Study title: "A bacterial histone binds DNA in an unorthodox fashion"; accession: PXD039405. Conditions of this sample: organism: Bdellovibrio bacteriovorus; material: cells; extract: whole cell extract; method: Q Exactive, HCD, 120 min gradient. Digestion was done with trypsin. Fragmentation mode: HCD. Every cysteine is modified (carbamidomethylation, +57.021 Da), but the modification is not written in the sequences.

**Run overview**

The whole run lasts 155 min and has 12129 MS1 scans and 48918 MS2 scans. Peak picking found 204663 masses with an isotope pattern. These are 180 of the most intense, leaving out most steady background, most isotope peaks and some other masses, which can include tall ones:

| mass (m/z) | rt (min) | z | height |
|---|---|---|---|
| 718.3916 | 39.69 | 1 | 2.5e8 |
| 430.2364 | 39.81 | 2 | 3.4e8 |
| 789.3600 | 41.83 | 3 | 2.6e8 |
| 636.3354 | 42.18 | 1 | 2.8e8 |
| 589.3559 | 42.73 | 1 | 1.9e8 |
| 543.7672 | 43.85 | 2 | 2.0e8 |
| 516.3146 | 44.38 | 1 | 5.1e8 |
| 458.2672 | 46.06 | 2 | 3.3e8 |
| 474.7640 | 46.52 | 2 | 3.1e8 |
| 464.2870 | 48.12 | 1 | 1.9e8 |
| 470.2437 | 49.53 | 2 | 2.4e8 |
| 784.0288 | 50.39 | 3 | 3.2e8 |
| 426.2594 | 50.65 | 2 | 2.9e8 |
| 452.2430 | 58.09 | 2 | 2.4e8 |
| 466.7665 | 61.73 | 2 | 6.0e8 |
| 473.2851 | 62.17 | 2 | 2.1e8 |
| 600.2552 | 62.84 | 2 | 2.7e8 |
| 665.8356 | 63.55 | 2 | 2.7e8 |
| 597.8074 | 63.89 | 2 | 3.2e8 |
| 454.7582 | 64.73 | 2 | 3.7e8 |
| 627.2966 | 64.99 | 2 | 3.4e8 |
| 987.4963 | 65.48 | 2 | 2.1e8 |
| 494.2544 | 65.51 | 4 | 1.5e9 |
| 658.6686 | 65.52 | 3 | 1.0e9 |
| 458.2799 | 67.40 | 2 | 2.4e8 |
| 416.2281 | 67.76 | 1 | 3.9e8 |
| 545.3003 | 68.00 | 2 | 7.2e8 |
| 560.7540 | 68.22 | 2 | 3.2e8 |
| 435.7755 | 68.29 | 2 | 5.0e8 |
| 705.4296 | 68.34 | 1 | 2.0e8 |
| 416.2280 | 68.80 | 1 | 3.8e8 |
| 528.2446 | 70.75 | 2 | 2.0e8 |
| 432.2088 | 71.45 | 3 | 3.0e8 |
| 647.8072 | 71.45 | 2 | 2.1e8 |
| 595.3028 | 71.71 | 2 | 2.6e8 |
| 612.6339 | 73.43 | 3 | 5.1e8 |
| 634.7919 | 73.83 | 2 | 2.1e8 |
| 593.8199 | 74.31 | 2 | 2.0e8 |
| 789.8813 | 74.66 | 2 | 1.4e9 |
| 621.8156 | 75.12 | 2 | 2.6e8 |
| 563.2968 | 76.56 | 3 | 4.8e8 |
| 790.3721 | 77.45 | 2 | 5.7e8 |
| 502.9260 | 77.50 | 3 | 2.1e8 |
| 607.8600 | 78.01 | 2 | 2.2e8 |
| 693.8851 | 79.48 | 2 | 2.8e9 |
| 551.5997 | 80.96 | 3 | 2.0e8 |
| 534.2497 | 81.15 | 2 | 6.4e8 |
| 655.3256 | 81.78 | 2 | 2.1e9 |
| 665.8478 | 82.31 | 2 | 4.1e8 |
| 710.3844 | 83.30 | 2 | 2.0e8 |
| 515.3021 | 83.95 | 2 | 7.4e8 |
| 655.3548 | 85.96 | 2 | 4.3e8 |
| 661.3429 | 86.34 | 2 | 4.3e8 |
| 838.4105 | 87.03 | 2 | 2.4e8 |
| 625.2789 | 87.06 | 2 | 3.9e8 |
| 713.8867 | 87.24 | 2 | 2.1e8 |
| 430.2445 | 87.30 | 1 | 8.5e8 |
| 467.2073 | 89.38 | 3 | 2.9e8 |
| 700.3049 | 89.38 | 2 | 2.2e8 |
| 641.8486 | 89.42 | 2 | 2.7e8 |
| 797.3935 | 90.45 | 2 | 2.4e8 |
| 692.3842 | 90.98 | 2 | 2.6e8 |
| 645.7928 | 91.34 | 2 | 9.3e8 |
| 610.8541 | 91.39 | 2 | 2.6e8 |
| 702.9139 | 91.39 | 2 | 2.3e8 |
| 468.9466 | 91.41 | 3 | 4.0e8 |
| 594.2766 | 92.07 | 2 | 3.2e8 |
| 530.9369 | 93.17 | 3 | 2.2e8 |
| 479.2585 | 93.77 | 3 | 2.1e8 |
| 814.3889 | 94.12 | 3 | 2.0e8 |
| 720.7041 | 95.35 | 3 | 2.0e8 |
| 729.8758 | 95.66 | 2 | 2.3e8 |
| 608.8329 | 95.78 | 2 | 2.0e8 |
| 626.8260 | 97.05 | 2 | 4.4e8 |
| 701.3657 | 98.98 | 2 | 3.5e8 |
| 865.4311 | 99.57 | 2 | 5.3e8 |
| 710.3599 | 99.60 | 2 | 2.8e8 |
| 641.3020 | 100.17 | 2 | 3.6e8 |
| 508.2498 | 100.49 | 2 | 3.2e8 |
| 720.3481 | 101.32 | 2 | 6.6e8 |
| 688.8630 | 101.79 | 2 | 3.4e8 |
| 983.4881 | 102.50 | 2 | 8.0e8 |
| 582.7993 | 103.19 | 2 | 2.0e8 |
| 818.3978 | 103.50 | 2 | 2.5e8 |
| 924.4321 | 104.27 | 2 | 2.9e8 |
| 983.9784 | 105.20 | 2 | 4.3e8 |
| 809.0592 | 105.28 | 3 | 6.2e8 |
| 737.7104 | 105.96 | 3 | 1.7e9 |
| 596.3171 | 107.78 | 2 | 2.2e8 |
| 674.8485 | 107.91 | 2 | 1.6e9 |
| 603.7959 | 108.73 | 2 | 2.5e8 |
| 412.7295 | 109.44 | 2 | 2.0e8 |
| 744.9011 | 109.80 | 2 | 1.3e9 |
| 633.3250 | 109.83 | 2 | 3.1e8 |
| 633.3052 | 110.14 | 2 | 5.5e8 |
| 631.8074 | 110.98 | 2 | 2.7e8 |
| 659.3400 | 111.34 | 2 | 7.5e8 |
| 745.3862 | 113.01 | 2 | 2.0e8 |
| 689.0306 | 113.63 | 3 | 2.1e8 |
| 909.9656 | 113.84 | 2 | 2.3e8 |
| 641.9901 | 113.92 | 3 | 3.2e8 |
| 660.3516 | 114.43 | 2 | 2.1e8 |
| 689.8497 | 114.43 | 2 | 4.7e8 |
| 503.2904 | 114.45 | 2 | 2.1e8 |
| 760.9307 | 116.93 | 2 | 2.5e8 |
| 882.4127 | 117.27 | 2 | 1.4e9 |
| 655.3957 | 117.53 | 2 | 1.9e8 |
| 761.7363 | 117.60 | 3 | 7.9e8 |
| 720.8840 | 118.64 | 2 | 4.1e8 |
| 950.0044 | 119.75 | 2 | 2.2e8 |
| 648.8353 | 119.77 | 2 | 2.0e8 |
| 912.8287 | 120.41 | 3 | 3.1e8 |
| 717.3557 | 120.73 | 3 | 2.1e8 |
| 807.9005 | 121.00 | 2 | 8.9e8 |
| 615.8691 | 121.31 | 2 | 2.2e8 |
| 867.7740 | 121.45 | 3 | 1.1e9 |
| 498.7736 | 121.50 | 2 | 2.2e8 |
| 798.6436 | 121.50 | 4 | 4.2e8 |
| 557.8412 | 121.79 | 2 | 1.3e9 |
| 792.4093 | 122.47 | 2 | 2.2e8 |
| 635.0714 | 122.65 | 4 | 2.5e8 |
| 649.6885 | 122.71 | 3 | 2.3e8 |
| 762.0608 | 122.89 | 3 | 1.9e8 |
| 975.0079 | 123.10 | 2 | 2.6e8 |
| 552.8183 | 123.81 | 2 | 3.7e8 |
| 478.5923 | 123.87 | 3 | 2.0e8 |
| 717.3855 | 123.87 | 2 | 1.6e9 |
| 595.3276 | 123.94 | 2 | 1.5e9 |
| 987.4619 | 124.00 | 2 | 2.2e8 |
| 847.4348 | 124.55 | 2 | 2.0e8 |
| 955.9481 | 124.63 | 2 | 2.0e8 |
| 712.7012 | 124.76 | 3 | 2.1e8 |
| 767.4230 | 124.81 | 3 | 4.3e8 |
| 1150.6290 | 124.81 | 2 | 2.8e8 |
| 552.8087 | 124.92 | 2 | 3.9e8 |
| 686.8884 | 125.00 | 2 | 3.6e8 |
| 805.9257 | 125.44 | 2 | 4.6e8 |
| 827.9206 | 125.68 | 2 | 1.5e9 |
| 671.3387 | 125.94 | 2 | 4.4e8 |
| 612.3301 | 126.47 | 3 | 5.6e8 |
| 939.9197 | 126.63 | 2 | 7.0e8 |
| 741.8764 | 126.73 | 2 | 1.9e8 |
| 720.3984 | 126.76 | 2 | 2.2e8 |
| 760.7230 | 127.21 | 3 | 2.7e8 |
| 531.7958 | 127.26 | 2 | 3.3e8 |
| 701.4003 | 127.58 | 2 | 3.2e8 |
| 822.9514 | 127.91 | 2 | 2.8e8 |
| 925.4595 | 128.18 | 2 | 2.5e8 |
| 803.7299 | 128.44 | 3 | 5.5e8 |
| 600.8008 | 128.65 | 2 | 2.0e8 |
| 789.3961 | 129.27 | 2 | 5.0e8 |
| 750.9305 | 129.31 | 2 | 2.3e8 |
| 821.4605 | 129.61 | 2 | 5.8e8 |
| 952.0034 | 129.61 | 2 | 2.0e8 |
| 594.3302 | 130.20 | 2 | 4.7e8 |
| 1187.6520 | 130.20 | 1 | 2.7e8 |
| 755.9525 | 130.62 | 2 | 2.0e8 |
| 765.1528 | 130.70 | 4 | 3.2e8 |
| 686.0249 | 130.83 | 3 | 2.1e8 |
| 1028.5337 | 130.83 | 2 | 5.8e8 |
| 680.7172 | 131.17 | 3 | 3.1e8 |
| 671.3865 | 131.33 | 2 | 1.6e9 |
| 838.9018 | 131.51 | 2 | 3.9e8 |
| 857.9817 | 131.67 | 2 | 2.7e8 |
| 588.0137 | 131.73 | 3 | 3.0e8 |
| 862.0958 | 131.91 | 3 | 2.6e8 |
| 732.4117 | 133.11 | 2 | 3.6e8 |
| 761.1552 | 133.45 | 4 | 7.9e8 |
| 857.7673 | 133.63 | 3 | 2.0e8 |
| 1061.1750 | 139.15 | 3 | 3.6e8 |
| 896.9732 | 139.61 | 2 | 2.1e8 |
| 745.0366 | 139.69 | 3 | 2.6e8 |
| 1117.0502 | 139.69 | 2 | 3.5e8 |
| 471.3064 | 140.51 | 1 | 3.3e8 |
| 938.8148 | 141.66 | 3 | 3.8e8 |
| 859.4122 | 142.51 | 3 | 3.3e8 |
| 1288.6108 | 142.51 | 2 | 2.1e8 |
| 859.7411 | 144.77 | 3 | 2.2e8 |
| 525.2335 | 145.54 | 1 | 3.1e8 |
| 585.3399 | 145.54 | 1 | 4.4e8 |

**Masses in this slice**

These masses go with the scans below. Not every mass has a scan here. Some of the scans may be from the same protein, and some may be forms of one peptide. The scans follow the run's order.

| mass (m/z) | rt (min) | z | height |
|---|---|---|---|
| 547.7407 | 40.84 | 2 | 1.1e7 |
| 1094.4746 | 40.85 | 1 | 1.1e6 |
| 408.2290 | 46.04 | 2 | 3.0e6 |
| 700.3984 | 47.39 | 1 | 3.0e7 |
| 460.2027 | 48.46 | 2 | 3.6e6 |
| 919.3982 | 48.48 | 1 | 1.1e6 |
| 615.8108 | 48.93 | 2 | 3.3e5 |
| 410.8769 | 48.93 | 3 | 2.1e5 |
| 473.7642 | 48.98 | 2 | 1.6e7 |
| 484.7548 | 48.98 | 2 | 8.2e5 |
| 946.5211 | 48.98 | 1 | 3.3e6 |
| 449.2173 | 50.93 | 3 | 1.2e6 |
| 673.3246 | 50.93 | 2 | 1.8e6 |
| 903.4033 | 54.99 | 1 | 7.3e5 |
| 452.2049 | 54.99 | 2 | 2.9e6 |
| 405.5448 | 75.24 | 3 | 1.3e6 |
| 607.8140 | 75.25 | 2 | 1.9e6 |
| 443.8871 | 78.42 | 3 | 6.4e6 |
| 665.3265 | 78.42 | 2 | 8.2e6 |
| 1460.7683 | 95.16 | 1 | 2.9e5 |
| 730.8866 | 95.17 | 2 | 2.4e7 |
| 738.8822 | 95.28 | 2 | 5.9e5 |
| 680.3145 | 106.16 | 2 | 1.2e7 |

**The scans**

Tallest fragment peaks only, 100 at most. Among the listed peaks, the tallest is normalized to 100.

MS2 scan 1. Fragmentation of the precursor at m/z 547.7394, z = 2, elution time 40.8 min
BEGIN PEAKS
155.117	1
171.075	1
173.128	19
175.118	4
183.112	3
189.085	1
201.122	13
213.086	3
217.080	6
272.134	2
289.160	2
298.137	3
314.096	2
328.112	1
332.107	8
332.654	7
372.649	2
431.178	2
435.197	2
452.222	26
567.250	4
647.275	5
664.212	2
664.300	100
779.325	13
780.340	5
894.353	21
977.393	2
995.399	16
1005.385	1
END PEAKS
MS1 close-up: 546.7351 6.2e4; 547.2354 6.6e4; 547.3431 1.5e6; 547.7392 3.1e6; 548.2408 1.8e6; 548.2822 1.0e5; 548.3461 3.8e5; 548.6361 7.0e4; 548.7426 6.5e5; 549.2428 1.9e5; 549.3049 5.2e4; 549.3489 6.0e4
Putative peptide: VTDDPDYNR
Reliability: 0.99
Protein: Lipoprotein (Bd2427, Q6MKG6)
Ion assignments:
m/z 173.13: a2
m/z 175.12: y1
m/z 183.11: b2-H2O
m/z 189.09: TD-CO internal
m/z 201.12: b2
m/z 213.09: DP internal
m/z 217.08: TD internal
m/z 272.13: y2-NH3
m/z 289.16: y2
m/z 298.14: b3-H2O
m/z 314.10: TDD-H2O internal
m/z 328.11: DDP internal
m/z 332.11: TDD internal
m/z 332.65: y5^2
m/z 431.18: b4
m/z 435.20: y3-NH3
m/z 452.22: y3
m/z 567.25: y4
m/z 647.28: y5-NH3
m/z 664.30: y5
m/z 779.33: y6
m/z 894.35: y7
m/z 977.39: y8-H2O
m/z 995.40: y8

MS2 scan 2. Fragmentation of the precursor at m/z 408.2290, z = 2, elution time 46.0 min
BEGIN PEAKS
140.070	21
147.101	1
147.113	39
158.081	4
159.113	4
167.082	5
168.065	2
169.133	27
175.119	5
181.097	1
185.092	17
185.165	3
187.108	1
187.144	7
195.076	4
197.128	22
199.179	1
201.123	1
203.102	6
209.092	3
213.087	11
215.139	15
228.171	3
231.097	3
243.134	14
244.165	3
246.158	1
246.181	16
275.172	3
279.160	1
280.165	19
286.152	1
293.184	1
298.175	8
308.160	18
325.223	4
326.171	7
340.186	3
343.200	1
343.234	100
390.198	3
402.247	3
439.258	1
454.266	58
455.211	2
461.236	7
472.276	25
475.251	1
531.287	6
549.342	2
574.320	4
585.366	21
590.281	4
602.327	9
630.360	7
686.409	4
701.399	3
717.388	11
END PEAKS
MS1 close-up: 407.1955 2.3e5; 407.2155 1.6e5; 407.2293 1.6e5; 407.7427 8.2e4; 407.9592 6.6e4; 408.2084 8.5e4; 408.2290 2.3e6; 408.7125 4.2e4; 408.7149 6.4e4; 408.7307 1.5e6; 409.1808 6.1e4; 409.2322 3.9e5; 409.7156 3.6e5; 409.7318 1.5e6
Putative peptide: ETIEPVK
Reliability: 0.99
Protein: Putative Ni,Fe-hydrogenase I cytochrome b subunit (Bd1410, Q6MN52)
Ion assignments:
m/z 147.11: y1
m/z 169.13: PV-CO internal
m/z 187.14: TI-CO internal
m/z 197.13: PV internal
m/z 203.10: a2
m/z 213.09: b2-H2O
m/z 215.14: TI internal
m/z 228.17: y2-H2O
m/z 231.10: b2
m/z 243.13: IE internal
m/z 246.18: y2
m/z 293.18: y5^2
m/z 325.22: y3-H2O
m/z 326.17: b3-H2O
m/z 340.19: IEP internal
m/z 343.23: y3
m/z 439.26: IEPV internal
m/z 454.27: y4-H2O
m/z 455.21: b4-H2O
m/z 472.28: y4
m/z 585.37: y5
m/z 686.41: y6
Probable second peptide in the scan: VSVEVQR [z=2] - y1 175.12, b2 187.11, y3 402.25, y4 531.29, y5 630.36, y6 717.39

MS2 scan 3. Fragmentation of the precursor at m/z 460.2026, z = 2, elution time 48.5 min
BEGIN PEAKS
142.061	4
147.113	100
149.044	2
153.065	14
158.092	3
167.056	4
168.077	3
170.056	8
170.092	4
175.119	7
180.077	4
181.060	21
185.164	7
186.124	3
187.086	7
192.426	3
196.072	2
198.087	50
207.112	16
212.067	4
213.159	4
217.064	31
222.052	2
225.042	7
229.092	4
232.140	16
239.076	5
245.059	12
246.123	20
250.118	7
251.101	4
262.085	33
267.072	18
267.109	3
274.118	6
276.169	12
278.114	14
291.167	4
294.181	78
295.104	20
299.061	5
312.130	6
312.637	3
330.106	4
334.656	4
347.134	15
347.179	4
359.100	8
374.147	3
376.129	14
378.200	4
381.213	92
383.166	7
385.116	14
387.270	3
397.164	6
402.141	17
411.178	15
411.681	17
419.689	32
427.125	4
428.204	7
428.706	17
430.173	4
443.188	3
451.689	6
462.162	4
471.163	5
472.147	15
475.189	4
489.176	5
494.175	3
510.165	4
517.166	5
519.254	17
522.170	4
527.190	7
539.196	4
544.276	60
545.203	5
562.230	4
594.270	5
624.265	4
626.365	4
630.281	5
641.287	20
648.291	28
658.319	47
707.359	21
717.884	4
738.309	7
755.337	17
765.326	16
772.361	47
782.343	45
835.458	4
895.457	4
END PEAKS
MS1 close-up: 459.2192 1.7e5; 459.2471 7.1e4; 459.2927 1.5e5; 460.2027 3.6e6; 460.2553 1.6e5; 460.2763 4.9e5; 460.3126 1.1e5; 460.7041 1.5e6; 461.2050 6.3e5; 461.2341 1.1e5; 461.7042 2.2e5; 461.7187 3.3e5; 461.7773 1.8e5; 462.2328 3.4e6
Putative peptide: M[Oxidation]NNYSFK
Reliability: 0.99
Protein: Putative Ni,Fe-hydrogenase I cytochrome b subunit (Bd1410, Q6MN52)
Ion assignments:
m/z 147.11: y1
m/z 198.09: b2-CH4SO
m/z 229.09: NN internal
m/z 245.06: b2-NH3
m/z 250.12: NY-CO internal
m/z 251.10: YS internal
m/z 262.09: b2
m/z 276.17: y2-H2O
m/z 278.11: NY internal
m/z 294.18: y2
m/z 312.13: b3-CH4SO
m/z 359.10: b3-NH3
m/z 376.13: b3
m/z 381.21: y3
m/z 428.20: precursor-CH4SO^2
m/z 451.69: precursor-NH3^2
m/z 522.17: b4-NH3
m/z 539.20: b4
m/z 544.28: y4
m/z 641.29: y5-NH3
m/z 658.32: y5
m/z 755.34: y6-NH3
m/z 772.36: y6

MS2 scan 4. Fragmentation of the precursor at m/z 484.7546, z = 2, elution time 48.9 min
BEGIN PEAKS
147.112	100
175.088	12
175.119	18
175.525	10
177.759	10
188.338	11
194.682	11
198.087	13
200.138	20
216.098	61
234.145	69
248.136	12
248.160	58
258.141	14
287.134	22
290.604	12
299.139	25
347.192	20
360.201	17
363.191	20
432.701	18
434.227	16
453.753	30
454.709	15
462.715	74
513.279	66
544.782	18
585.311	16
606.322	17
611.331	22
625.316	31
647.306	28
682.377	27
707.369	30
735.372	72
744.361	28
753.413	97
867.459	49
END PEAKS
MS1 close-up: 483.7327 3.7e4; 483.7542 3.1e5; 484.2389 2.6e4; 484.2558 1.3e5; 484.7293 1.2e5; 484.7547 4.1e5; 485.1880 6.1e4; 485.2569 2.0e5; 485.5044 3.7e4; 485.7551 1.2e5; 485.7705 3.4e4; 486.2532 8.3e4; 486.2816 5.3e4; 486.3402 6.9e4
Putative peptide: unassigned

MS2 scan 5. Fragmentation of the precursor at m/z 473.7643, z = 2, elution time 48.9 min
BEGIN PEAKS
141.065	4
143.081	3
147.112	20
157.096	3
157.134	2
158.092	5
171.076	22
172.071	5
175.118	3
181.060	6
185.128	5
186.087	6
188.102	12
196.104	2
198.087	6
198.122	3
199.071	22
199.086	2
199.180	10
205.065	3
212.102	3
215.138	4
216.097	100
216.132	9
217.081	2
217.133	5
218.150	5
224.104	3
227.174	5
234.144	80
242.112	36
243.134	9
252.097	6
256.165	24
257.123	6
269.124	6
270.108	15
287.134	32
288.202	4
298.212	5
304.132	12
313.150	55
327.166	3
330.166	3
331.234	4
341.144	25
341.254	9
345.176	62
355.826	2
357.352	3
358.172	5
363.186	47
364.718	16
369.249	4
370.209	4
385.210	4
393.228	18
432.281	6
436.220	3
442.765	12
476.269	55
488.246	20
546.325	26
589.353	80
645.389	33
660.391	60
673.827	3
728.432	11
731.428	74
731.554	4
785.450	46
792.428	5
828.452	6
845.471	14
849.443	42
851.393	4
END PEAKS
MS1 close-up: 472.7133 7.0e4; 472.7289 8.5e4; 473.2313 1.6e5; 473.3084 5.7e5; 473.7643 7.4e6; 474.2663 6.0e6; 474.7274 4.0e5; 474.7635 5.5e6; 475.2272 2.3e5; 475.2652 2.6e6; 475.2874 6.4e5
Putative peptide: TNAALIESK
Reliability: 0.99
Protein: Putative Ni,Fe-hydrogenase I cytochrome b subunit (Bd1410, Q6MN52)
Ion assignments:
m/z 143.08: AA internal
m/z 147.11: y1
m/z 157.13: AL-CO internal
m/z 158.09: NA-CO internal
m/z 185.13: AL internal
m/z 186.09: NA internal
m/z 188.10: a2
m/z 198.09: b2-H2O
m/z 199.07: b2-NH3
m/z 199.18: LI-CO internal
m/z 215.14: IE-CO internal
m/z 216.10: b2
m/z 216.13: y2-H2O
m/z 217.08: ES internal
m/z 227.17: LI internal
m/z 234.14: y2
m/z 243.13: IE internal
m/z 256.17: AAL internal
m/z 257.12: NAA internal
m/z 269.12: b3-H2O
m/z 270.11: b3-NH3
m/z 287.13: b3
m/z 298.21: ALI internal
m/z 330.17: IES internal
m/z 341.14: b4-NH3
m/z 345.18: y3-H2O
m/z 358.17: b4
m/z 363.19: y3
m/z 369.25: AALI internal
m/z 370.21: NAAL internal
m/z 476.27: y4
m/z 589.35: y5
m/z 660.39: y6
m/z 731.43: y7
m/z 845.47: y8

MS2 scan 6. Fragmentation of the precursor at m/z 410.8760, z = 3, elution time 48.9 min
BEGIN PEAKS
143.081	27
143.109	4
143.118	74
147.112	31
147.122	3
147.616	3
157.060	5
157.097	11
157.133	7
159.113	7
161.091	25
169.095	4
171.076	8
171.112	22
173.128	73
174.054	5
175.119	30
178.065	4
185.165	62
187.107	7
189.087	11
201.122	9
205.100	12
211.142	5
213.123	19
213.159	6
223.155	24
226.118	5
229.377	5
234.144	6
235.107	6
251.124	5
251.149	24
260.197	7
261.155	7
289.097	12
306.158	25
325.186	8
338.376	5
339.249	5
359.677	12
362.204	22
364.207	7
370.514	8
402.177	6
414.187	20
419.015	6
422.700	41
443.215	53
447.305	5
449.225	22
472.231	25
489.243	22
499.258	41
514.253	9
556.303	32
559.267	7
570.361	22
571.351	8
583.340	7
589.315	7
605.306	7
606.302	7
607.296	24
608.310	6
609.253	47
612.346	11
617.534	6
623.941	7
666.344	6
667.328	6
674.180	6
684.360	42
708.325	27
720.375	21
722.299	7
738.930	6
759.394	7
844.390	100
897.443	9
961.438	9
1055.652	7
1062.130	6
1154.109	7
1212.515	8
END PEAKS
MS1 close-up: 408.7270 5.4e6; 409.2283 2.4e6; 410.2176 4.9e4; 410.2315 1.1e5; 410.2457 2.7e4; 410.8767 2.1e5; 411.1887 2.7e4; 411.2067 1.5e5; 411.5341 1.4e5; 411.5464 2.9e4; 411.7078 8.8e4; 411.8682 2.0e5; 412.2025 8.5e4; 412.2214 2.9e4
Putative peptide: GLVSDM[Oxidation]IHGGTK
Reliability: 0.99
Protein: Putative Ni,Fe-hydrogenase I cytochrome b subunit (Bd1410, Q6MN52)
Ion assignments:
m/z 143.12: a2
m/z 147.11: y1
m/z 171.11: b2
m/z 362.20: y4
m/z 499.26: y5
m/z 612.35: y6
m/z 759.39: y7
m/z 897.44: y9-CH4SO
m/z 961.44: y9

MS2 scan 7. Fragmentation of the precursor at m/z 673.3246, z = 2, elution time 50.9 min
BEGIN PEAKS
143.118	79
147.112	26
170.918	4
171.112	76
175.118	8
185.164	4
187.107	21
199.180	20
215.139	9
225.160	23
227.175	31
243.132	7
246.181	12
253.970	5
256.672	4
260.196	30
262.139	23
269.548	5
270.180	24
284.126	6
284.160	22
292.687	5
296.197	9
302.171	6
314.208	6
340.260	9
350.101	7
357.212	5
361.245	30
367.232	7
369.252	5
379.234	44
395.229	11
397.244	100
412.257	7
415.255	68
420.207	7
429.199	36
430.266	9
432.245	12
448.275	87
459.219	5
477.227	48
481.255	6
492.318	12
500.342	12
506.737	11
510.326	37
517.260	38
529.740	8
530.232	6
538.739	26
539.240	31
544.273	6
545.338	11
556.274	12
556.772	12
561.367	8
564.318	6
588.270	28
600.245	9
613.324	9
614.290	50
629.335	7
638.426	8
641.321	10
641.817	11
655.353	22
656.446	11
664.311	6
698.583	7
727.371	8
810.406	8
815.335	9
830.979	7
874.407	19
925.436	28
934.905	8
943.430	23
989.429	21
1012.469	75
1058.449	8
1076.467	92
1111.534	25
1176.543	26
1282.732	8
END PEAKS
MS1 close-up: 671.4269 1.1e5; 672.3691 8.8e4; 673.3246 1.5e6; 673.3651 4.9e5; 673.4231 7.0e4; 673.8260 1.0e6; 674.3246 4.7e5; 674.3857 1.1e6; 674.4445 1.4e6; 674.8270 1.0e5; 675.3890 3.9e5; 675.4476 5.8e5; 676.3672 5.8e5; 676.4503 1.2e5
Against scan 6, the neutral mass is about 115.03 Da heavier. The peaks in common include that scan's b2. Moved by the same mass: scan 6's y1 to 262.14 (y2 here), y4 to 477.23 (y5 here), y5 to 614.29 (y6 here), y6 to 727.37 (y7 here), y7 to 874.41 (y8 here).
Putative peptide: GLVSDM[Oxidation]IHGGTKD
Reliability: 0.99
Protein: Putative Ni,Fe-hydrogenase I cytochrome b subunit (Bd1410, Q6MN52)
Ion assignments:
m/z 143.12: a2
m/z 171.11: b2
m/z 262.14: y2
m/z 270.18: b3
m/z 350.10: SDM[Oxidation] internal
m/z 357.21: b4
m/z 420.21: y4
m/z 459.22: y5-H2O
m/z 477.23: y5
m/z 506.74: y10-CH4SO^2
m/z 538.74: y10^2
m/z 539.24: y10^2 13C
m/z 556.27: y11-CH4SO^2
m/z 556.77: y11-CH4SO^2 13C
m/z 588.27: y11^2
m/z 614.29: y6
m/z 641.32: precursor-CH4SO^2
m/z 641.82: precursor-CH4SO^2 13C
m/z 664.31: precursor-H2O^2
m/z 727.37: y7
m/z 810.41: y8-CH4SO
m/z 874.41: y8
m/z 925.44: y9-CH4SO
m/z 989.43: y9
m/z 1012.47: y10-CH4SO
m/z 1058.45: y10-H2O
m/z 1076.47: y10
m/z 1111.53: y11-CH4SO

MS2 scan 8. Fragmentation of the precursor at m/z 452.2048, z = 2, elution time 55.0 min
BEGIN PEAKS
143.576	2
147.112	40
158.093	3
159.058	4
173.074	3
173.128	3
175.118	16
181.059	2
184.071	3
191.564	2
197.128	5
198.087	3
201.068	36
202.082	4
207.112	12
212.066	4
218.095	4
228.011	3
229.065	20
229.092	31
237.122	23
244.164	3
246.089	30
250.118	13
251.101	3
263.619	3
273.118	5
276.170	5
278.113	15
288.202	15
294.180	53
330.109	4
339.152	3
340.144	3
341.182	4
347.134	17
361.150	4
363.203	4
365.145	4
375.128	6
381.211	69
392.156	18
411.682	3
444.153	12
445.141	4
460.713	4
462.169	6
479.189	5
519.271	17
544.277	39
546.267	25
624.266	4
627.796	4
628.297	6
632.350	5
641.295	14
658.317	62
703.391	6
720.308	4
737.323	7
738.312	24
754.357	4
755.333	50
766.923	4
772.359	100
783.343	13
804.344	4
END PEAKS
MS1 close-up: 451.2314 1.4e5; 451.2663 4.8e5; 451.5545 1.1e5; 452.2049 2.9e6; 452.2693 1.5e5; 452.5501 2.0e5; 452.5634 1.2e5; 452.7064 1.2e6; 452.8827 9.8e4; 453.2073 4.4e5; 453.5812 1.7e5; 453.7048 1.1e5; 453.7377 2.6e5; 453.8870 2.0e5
Against scan 3, the neutral mass is about 16.00 Da lighter. Shared peaks include scan 3's y1, y2, y3, y4, y5 and y6. Moved by the same mass: that scan's b2 to 246.09.
Putative peptide: MNNYSFK
Reliability: 0.99
Protein: Putative Ni,Fe-hydrogenase I cytochrome b subunit (Bd1410, Q6MN52)
Ion assignments:
m/z 147.11: y1
m/z 218.10: a2
m/z 229.07: b2-NH3
m/z 229.09: NN internal
m/z 246.09: b2
m/z 250.12: NY-CO internal
m/z 251.10: YS internal
m/z 276.17: y2-H2O
m/z 278.11: NY internal
m/z 294.18: y2
m/z 347.13: NYS-H2O internal
m/z 363.20: y3-H2O
m/z 365.15: NYS internal
m/z 381.21: y3
m/z 392.16: NNY internal
m/z 479.19: NNYS internal
m/z 544.28: y4
m/z 641.30: y5-NH3
m/z 658.32: y5
m/z 755.33: y6-NH3
m/z 772.36: y6

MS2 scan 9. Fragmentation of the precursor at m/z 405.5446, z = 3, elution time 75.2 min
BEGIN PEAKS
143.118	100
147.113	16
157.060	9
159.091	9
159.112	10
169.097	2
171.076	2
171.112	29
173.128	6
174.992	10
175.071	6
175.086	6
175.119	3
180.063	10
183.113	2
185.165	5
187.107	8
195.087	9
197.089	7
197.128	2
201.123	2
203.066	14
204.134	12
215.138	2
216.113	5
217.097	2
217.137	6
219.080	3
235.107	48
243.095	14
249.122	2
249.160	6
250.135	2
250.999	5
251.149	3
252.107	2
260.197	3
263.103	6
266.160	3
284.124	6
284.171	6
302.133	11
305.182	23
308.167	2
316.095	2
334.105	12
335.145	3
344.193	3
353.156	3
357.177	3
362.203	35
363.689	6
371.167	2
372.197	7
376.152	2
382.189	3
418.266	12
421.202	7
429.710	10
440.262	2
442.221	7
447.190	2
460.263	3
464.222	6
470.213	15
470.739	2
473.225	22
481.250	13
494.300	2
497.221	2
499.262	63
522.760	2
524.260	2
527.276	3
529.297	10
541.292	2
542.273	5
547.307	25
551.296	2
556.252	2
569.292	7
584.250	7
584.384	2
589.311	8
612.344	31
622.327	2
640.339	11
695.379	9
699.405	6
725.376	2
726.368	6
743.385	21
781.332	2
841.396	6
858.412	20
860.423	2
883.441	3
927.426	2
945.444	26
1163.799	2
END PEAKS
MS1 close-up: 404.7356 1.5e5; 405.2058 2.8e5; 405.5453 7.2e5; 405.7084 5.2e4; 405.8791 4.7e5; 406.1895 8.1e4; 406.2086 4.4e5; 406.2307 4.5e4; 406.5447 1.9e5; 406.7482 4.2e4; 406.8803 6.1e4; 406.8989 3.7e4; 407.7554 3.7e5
Compared with scan 6, this peptide measures about 15.99 Da lighter. Recurring here: scan 6's b2, y1, y4, y5 and y6. Moved by the same mass: scan 6's y7 to 743.39, y9 to 945.44.
Putative peptide: GLVSDMIHGGTK
Reliability: 0.98
Protein: Putative Ni,Fe-hydrogenase I cytochrome b subunit (Bd1410, Q6MN52)
Ion assignments:
m/z 143.12: a2
m/z 147.11: y1
m/z 159.11: VS-CO internal
m/z 169.10: VS-H2O internal
m/z 171.11: b2
m/z 175.07: SD-CO internal
m/z 187.11: VS internal
m/z 195.09: HG internal
m/z 203.07: SD internal
m/z 250.14: y5^2
m/z 251.15: IH internal
m/z 252.11: HGG internal
m/z 284.12: VSD-H2O internal
m/z 302.13: VSD internal
m/z 305.18: y3
m/z 316.10: SDM-H2O internal
m/z 334.11: SDM internal
m/z 344.19: y4-H2O
m/z 353.16: HGGT internal
m/z 362.20: y4
m/z 372.20: y7^2
m/z 382.19: MIH internal
m/z 429.71: y8^2
m/z 447.19: SDMI internal
m/z 464.22: y9-H2O^2
m/z 473.23: y9^2
m/z 481.25: y5-H2O
m/z 499.26: y5
m/z 522.76: y10^2
m/z 612.34: y6
m/z 725.38: y7-H2O
m/z 743.39: y7
m/z 858.41: y8
m/z 927.43: y9-H2O
m/z 945.44: y9

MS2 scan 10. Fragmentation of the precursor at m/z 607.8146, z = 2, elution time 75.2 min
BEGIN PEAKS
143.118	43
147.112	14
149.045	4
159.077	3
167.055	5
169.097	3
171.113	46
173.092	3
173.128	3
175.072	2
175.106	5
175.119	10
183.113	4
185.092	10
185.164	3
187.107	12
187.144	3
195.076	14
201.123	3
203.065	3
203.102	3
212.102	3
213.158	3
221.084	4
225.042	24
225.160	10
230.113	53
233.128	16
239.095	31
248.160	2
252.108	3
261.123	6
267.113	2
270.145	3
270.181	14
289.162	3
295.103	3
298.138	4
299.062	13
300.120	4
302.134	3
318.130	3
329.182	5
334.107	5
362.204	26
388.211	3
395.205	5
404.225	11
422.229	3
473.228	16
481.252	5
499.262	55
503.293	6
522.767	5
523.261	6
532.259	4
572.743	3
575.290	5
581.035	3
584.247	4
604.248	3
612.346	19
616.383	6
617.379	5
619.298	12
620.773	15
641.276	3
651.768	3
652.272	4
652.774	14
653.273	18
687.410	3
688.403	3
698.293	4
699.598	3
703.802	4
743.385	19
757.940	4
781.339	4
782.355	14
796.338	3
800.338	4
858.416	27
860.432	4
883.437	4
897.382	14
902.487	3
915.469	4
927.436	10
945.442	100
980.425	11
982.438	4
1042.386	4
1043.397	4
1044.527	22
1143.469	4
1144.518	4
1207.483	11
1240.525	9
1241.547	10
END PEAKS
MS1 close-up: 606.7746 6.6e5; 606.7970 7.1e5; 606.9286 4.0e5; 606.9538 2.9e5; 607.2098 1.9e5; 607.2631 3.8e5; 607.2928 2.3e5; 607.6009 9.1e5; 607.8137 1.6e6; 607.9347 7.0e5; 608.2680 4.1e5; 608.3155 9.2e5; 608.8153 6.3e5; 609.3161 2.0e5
The same neutral mass as scan 9, in a different charge state and at about the same time. The peaks in common include scan 9's y4, y5, y6, y7, y8, y9, y9^2 and y10^2.
Putative peptide: GLVSDMIHGGTK
Reliability: 0.99
Protein: Putative Ni,Fe-hydrogenase I cytochrome b subunit (Bd1410, Q6MN52)
Ion assignments:
m/z 143.12: a2
m/z 147.11: y1
m/z 159.08: GT internal
m/z 169.10: VS-H2O internal
m/z 171.11: b2
m/z 175.07: SD-CO internal
m/z 185.16: LV-CO internal
m/z 187.11: VS internal
m/z 203.07: SD internal
m/z 213.16: LV internal
m/z 248.16: y2
m/z 252.11: HGG internal
m/z 270.18: b3
m/z 302.13: VSD internal
m/z 334.11: SDM internal
m/z 362.20: y4
m/z 473.23: y9^2
m/z 481.25: y5-H2O
m/z 499.26: y5
m/z 522.77: y10^2
m/z 612.35: y6
m/z 743.39: y7
m/z 858.42: y8
m/z 927.44: y9-H2O
m/z 945.44: y9
m/z 1044.53: y10
Probable second peptide in the scan: TQVSTPYM[Oxidation]DYSHGYR [z=3] - y1 175.12, b2 230.11, b3 329.18, y3 395.21, y4 532.26, y5 619.30, y6 782.36, y7 897.38, y9 1207.48

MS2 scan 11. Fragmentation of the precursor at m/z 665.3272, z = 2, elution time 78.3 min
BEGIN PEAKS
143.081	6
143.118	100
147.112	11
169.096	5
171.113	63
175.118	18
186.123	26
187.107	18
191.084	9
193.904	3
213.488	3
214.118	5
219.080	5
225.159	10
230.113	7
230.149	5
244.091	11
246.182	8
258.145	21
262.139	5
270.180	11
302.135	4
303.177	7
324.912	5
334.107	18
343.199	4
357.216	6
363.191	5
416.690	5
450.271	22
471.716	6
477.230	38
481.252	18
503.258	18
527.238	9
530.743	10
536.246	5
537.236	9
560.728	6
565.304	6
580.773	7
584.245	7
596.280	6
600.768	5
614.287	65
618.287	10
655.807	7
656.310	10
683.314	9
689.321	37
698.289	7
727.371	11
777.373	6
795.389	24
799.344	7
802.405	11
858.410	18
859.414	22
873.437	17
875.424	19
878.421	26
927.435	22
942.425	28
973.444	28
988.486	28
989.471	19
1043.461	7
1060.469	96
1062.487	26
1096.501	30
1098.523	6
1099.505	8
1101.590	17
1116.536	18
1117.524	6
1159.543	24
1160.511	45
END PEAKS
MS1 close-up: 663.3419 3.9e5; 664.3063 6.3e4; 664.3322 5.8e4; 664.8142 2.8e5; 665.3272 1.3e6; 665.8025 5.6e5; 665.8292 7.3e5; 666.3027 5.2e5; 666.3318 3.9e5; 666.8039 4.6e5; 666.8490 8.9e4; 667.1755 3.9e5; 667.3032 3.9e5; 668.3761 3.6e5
Relative to scan 7, the neutral mass is about 15.99 Da lighter. The peaks in common include scan 7's b2, b3, b4, y2, y5, y6 and y7. Moved by the same mass, divided by the ion's charge: scan 7's y8 to 858.41, y9 to 973.44, y10 to 1060.47, y10^2 to 530.74.
Putative peptide: GLVSDMIHGGTKD
Reliability: 0.99
Protein: Putative Ni,Fe-hydrogenase I cytochrome b subunit (Bd1410, Q6MN52)
Ion assignments:
m/z 143.12: a2
m/z 171.11: b2
m/z 262.14: y2
m/z 270.18: b3
m/z 302.14: VSD internal
m/z 334.11: SDM internal
m/z 357.22: b4
m/z 363.19: y3
m/z 477.23: y5
m/z 530.74: y10^2
m/z 596.28: y6-H2O
m/z 614.29: y6
m/z 656.31: precursor-H2O^2
m/z 727.37: y7
m/z 858.41: y8
m/z 973.44: y9
m/z 1043.46: y10-NH3
m/z 1060.47: y10
m/z 1159.54: y11
Probable second peptide in the scan: AVSMM[Oxidation]ETDGFVK [z=2] - y1 147.11, y2 246.18, b3 258.15, y4 450.27, y7 795.39, y8 942.43

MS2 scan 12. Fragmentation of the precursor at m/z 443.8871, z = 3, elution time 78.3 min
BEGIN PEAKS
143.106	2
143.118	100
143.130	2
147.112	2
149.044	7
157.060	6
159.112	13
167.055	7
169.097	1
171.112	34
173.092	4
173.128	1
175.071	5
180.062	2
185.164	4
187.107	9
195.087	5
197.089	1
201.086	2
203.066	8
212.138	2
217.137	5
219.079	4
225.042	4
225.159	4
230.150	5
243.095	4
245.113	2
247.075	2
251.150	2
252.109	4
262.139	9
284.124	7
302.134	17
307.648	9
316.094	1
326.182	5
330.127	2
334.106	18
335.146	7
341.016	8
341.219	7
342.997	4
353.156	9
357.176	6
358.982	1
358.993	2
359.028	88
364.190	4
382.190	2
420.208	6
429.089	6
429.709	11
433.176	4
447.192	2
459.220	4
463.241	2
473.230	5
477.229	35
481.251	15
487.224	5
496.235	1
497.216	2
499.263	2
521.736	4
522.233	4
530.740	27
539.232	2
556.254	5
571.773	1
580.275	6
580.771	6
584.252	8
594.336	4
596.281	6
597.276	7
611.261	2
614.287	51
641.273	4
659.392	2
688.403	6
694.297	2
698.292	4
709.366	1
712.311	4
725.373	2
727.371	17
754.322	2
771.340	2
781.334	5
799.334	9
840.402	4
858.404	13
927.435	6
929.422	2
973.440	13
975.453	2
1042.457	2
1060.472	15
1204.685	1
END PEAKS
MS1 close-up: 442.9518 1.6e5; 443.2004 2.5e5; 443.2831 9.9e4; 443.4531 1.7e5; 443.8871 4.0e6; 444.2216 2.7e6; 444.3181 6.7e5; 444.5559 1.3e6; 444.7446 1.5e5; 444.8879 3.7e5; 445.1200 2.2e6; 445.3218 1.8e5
The same neutral mass as scan 11, in a different charge state and at about the same time. The peaks in common include that scan's y2, y5, y6, y7, y8, y9, y10 and y10^2.
Putative peptide: GLVSDMIHGGTKD
Reliability: 0.99
Protein: Putative Ni,Fe-hydrogenase I cytochrome b subunit (Bd1410, Q6MN52)
Ion assignments:
m/z 143.12: a2
m/z 159.11: VS-CO internal
m/z 169.10: VS-H2O internal
m/z 171.11: b2
m/z 173.09: y3-H2O^2
m/z 175.07: SD-CO internal
m/z 187.11: VS internal
m/z 195.09: HG internal
m/z 203.07: SD internal
m/z 212.14: TK-H2O internal
m/z 219.08: DM-CO internal
m/z 230.15: TK internal
m/z 245.11: y2-NH3
m/z 247.08: DM internal
m/z 251.15: IH internal
m/z 252.11: HGG internal
m/z 262.14: y2
m/z 284.12: VSD-H2O internal
m/z 302.13: VSD internal
m/z 307.65: y6^2
m/z 316.09: SDM-H2O internal
m/z 334.11: SDM internal
m/z 353.16: HGGT internal
m/z 364.19: y7^2
m/z 382.19: MIH internal
m/z 420.21: y4
m/z 429.71: y8^2
m/z 433.18: VSDM internal
m/z 447.19: SDMI internal
m/z 459.22: y5-H2O
m/z 477.23: y5
m/z 487.22: y9^2
m/z 497.22: DMIH internal
m/z 521.74: y10-H2O^2
m/z 522.23: y10-H2O^2 13C
m/z 530.74: y10^2
m/z 580.28: y11^2
m/z 580.77: y11^2 13C
m/z 596.28: y6-H2O
m/z 614.29: y6
m/z 709.37: y7-H2O
m/z 727.37: y7
m/z 840.40: y8-H2O
m/z 858.40: y8
m/z 973.44: y9
m/z 1042.46: y10-H2O
m/z 1060.47: y10

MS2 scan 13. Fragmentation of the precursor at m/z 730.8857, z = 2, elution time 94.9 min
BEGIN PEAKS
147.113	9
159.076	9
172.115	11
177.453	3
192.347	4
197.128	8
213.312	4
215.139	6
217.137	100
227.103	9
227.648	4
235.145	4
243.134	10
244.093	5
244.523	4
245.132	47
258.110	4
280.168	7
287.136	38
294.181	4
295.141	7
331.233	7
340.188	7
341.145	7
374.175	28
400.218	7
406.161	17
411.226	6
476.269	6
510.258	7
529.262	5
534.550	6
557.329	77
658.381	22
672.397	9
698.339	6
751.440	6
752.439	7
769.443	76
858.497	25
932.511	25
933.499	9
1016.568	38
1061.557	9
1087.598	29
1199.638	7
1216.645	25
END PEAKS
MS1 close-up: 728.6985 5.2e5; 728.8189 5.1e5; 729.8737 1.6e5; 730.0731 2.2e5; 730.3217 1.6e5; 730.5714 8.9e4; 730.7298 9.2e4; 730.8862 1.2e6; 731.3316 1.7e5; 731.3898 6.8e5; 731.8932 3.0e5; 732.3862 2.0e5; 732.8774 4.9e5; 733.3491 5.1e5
Putative peptide: MLEAGTSITPELAK
Reliability: 0.99
Protein: Putative Ni,Fe-hydrogenase I cytochrome b subunit (Bd1410, Q6MN52)
Ion assignments:
m/z 147.11: y1
m/z 159.08: GT internal
m/z 197.13: IT-H2O internal
m/z 215.14: IT internal
m/z 217.14: a2
m/z 227.10: PE internal
m/z 243.13: LE internal
m/z 245.13: b2
m/z 258.11: EAG internal
m/z 331.23: y3
m/z 340.19: PEL internal
m/z 374.18: b3
m/z 411.23: PELA internal
m/z 557.33: y5
m/z 658.38: y6
m/z 858.50: y8
m/z 1016.57: y10
m/z 1087.60: y11
m/z 1216.65: y12

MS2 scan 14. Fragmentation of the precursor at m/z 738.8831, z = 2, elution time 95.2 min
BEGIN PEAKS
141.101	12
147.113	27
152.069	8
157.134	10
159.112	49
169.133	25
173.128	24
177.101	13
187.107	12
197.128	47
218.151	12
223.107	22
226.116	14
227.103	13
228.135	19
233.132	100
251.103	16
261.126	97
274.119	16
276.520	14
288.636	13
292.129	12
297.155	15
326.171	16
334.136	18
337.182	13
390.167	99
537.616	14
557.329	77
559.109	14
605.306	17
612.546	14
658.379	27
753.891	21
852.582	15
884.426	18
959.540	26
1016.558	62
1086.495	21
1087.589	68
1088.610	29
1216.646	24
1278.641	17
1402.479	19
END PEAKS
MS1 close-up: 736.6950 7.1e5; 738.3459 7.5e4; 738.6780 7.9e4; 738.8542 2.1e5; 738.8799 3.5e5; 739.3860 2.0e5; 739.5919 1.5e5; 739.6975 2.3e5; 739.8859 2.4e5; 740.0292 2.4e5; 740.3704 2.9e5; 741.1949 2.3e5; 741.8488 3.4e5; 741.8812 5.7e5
Relative to scan 13, the neutral mass is about 15.99 Da heavier. Shared peaks include that scan's y1, y5, y6, y10, y11 and y12. Shifted by that mass: scan 13's b2 to 261.13, b3 to 390.17.
Putative peptide: M[Oxidation]LEAGTSITPELAK
Reliability: 0.99
Protein: Putative Ni,Fe-hydrogenase I cytochrome b subunit (Bd1410, Q6MN52)
Ion assignments:
m/z 147.11: y1
m/z 197.13: b2-CH4SO
m/z 218.15: y2
m/z 227.10: PE internal
m/z 233.13: a2
m/z 261.13: b2
m/z 326.17: b3-CH4SO
m/z 390.17: b3
m/z 557.33: y5
m/z 658.38: y6
m/z 959.54: y9
m/z 1016.56: y10
m/z 1087.59: y11
m/z 1216.65: y12

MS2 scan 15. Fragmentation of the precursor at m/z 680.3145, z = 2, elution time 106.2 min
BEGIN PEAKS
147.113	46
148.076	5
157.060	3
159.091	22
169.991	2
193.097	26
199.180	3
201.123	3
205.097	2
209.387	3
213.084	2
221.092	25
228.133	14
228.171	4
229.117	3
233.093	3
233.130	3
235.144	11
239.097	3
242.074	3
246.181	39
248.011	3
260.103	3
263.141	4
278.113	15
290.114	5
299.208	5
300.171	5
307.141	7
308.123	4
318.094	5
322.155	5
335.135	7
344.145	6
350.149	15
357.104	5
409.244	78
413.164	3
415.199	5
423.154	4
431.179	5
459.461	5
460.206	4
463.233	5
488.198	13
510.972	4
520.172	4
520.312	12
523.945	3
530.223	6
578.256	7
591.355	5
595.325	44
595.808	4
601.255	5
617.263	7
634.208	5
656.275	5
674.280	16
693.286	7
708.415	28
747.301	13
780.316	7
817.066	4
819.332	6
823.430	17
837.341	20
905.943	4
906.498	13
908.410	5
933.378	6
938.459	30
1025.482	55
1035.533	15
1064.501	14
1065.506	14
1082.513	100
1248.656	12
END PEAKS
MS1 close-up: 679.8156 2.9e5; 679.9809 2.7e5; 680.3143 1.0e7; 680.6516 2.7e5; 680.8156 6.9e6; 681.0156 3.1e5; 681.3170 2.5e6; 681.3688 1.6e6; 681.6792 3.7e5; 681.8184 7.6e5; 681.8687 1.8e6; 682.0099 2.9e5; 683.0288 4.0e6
Putative peptide: GGYGSDDLWYVK
Reliability: 0.99
Protein: Lipoprotein (Bd2427, Q6MKG6)
Ion assignments:
m/z 147.11: y1
m/z 159.09: imm. W
m/z 193.10: GY-CO internal
m/z 201.12: DL-CO internal
m/z 221.09: GY internal
m/z 228.17: y2-H2O
m/z 229.12: DL internal
m/z 235.14: YV-CO internal
m/z 246.18: y2
m/z 260.10: b3-H2O
m/z 263.14: YV internal
m/z 278.11: b3
m/z 290.11: YGS-H2O internal
m/z 300.17: LW internal
m/z 307.14: a4
m/z 308.12: YGS internal
m/z 318.09: SDD internal
m/z 322.16: WY-CO internal
m/z 335.14: b4
m/z 344.15: DDL internal
m/z 350.15: WY internal
m/z 409.24: y3
m/z 415.20: DLW internal
m/z 431.18: SDDL internal
m/z 463.23: LWY internal
m/z 530.22: DDLW internal
m/z 578.26: DLWY internal
m/z 595.33: y4
m/z 634.21: b7-H2O
m/z 708.42: y5
m/z 747.30: b8-H2O
m/z 823.43: y6
m/z 933.38: b9-H2O
m/z 938.46: y7
m/z 1064.50: y9-H2O
m/z 1065.51: y9-H2O 13C
m/z 1082.51: y9

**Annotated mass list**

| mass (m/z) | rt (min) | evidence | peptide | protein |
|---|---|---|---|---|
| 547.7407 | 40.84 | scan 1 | VTDDPDYNR | Lipoprotein (Q6MKG6) |
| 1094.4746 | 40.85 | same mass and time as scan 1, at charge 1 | VTDDPDYNR | Lipoprotein (Q6MKG6) |
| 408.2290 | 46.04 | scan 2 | ETIEPVK | Putative Ni,Fe-hydrogenase I cytochrome b subunit (Q6MN52) |
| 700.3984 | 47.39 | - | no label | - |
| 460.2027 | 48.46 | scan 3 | M[Oxidation]NNYSFK | Putative Ni,Fe-hydrogenase I cytochrome b subunit (Q6MN52) |
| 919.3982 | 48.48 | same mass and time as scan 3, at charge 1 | M[Oxidation]NNYSFK | Putative Ni,Fe-hydrogenase I cytochrome b subunit (Q6MN52) |
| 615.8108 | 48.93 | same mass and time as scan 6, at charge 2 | GLVSDM[Oxidation]IHGGTK | Putative Ni,Fe-hydrogenase I cytochrome b subunit (Q6MN52) |
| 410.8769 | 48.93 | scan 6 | GLVSDM[Oxidation]IHGGTK | Putative Ni,Fe-hydrogenase I cytochrome b subunit (Q6MN52) |
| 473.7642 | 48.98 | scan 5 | TNAALIESK | Putative Ni,Fe-hydrogenase I cytochrome b subunit (Q6MN52) |
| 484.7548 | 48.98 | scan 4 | no label | - |
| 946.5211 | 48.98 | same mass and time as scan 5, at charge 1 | TNAALIESK | Putative Ni,Fe-hydrogenase I cytochrome b subunit (Q6MN52) |
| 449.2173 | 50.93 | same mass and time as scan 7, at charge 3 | GLVSDM[Oxidation]IHGGTKD | Putative Ni,Fe-hydrogenase I cytochrome b subunit (Q6MN52) |
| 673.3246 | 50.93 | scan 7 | GLVSDM[Oxidation]IHGGTKD | Putative Ni,Fe-hydrogenase I cytochrome b subunit (Q6MN52) |
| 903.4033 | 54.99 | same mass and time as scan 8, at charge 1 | MNNYSFK | Putative Ni,Fe-hydrogenase I cytochrome b subunit (Q6MN52) |
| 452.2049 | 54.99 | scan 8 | MNNYSFK | Putative Ni,Fe-hydrogenase I cytochrome b subunit (Q6MN52) |
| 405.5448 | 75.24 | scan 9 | GLVSDMIHGGTK | Putative Ni,Fe-hydrogenase I cytochrome b subunit (Q6MN52) |
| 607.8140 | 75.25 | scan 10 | GLVSDMIHGGTK | Putative Ni,Fe-hydrogenase I cytochrome b subunit (Q6MN52) |
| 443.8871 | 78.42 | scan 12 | GLVSDMIHGGTKD | Putative Ni,Fe-hydrogenase I cytochrome b subunit (Q6MN52) |
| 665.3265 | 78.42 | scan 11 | GLVSDMIHGGTKD | Putative Ni,Fe-hydrogenase I cytochrome b subunit (Q6MN52) |
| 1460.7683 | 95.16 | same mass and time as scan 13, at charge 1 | MLEAGTSITPELAK | Putative Ni,Fe-hydrogenase I cytochrome b subunit (Q6MN52) |
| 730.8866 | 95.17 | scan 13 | MLEAGTSITPELAK | Putative Ni,Fe-hydrogenase I cytochrome b subunit (Q6MN52) |
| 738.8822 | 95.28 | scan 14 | M[Oxidation]LEAGTSITPELAK | Putative Ni,Fe-hydrogenase I cytochrome b subunit (Q6MN52) |
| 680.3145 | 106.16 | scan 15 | GGYGSDDLWYVK | Lipoprotein (Q6MKG6) |

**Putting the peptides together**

- Scans 1 and 15: 2 peptides of Lipoprotein (Bd2427, Q6MKG6). These scans cover residues 68-88 of its 301 residues.
- Scans 2, 3, 5, 6, 7, 8, 9, 10, 11, 12, 13 and 14: 6 peptides of Putative Ni,Fe-hydrogenase I cytochrome b subunit (Bd1410, Q6MN52). These scans cover residues 1-7, 43-65, 165-171 and 202-214 of its 214 residues.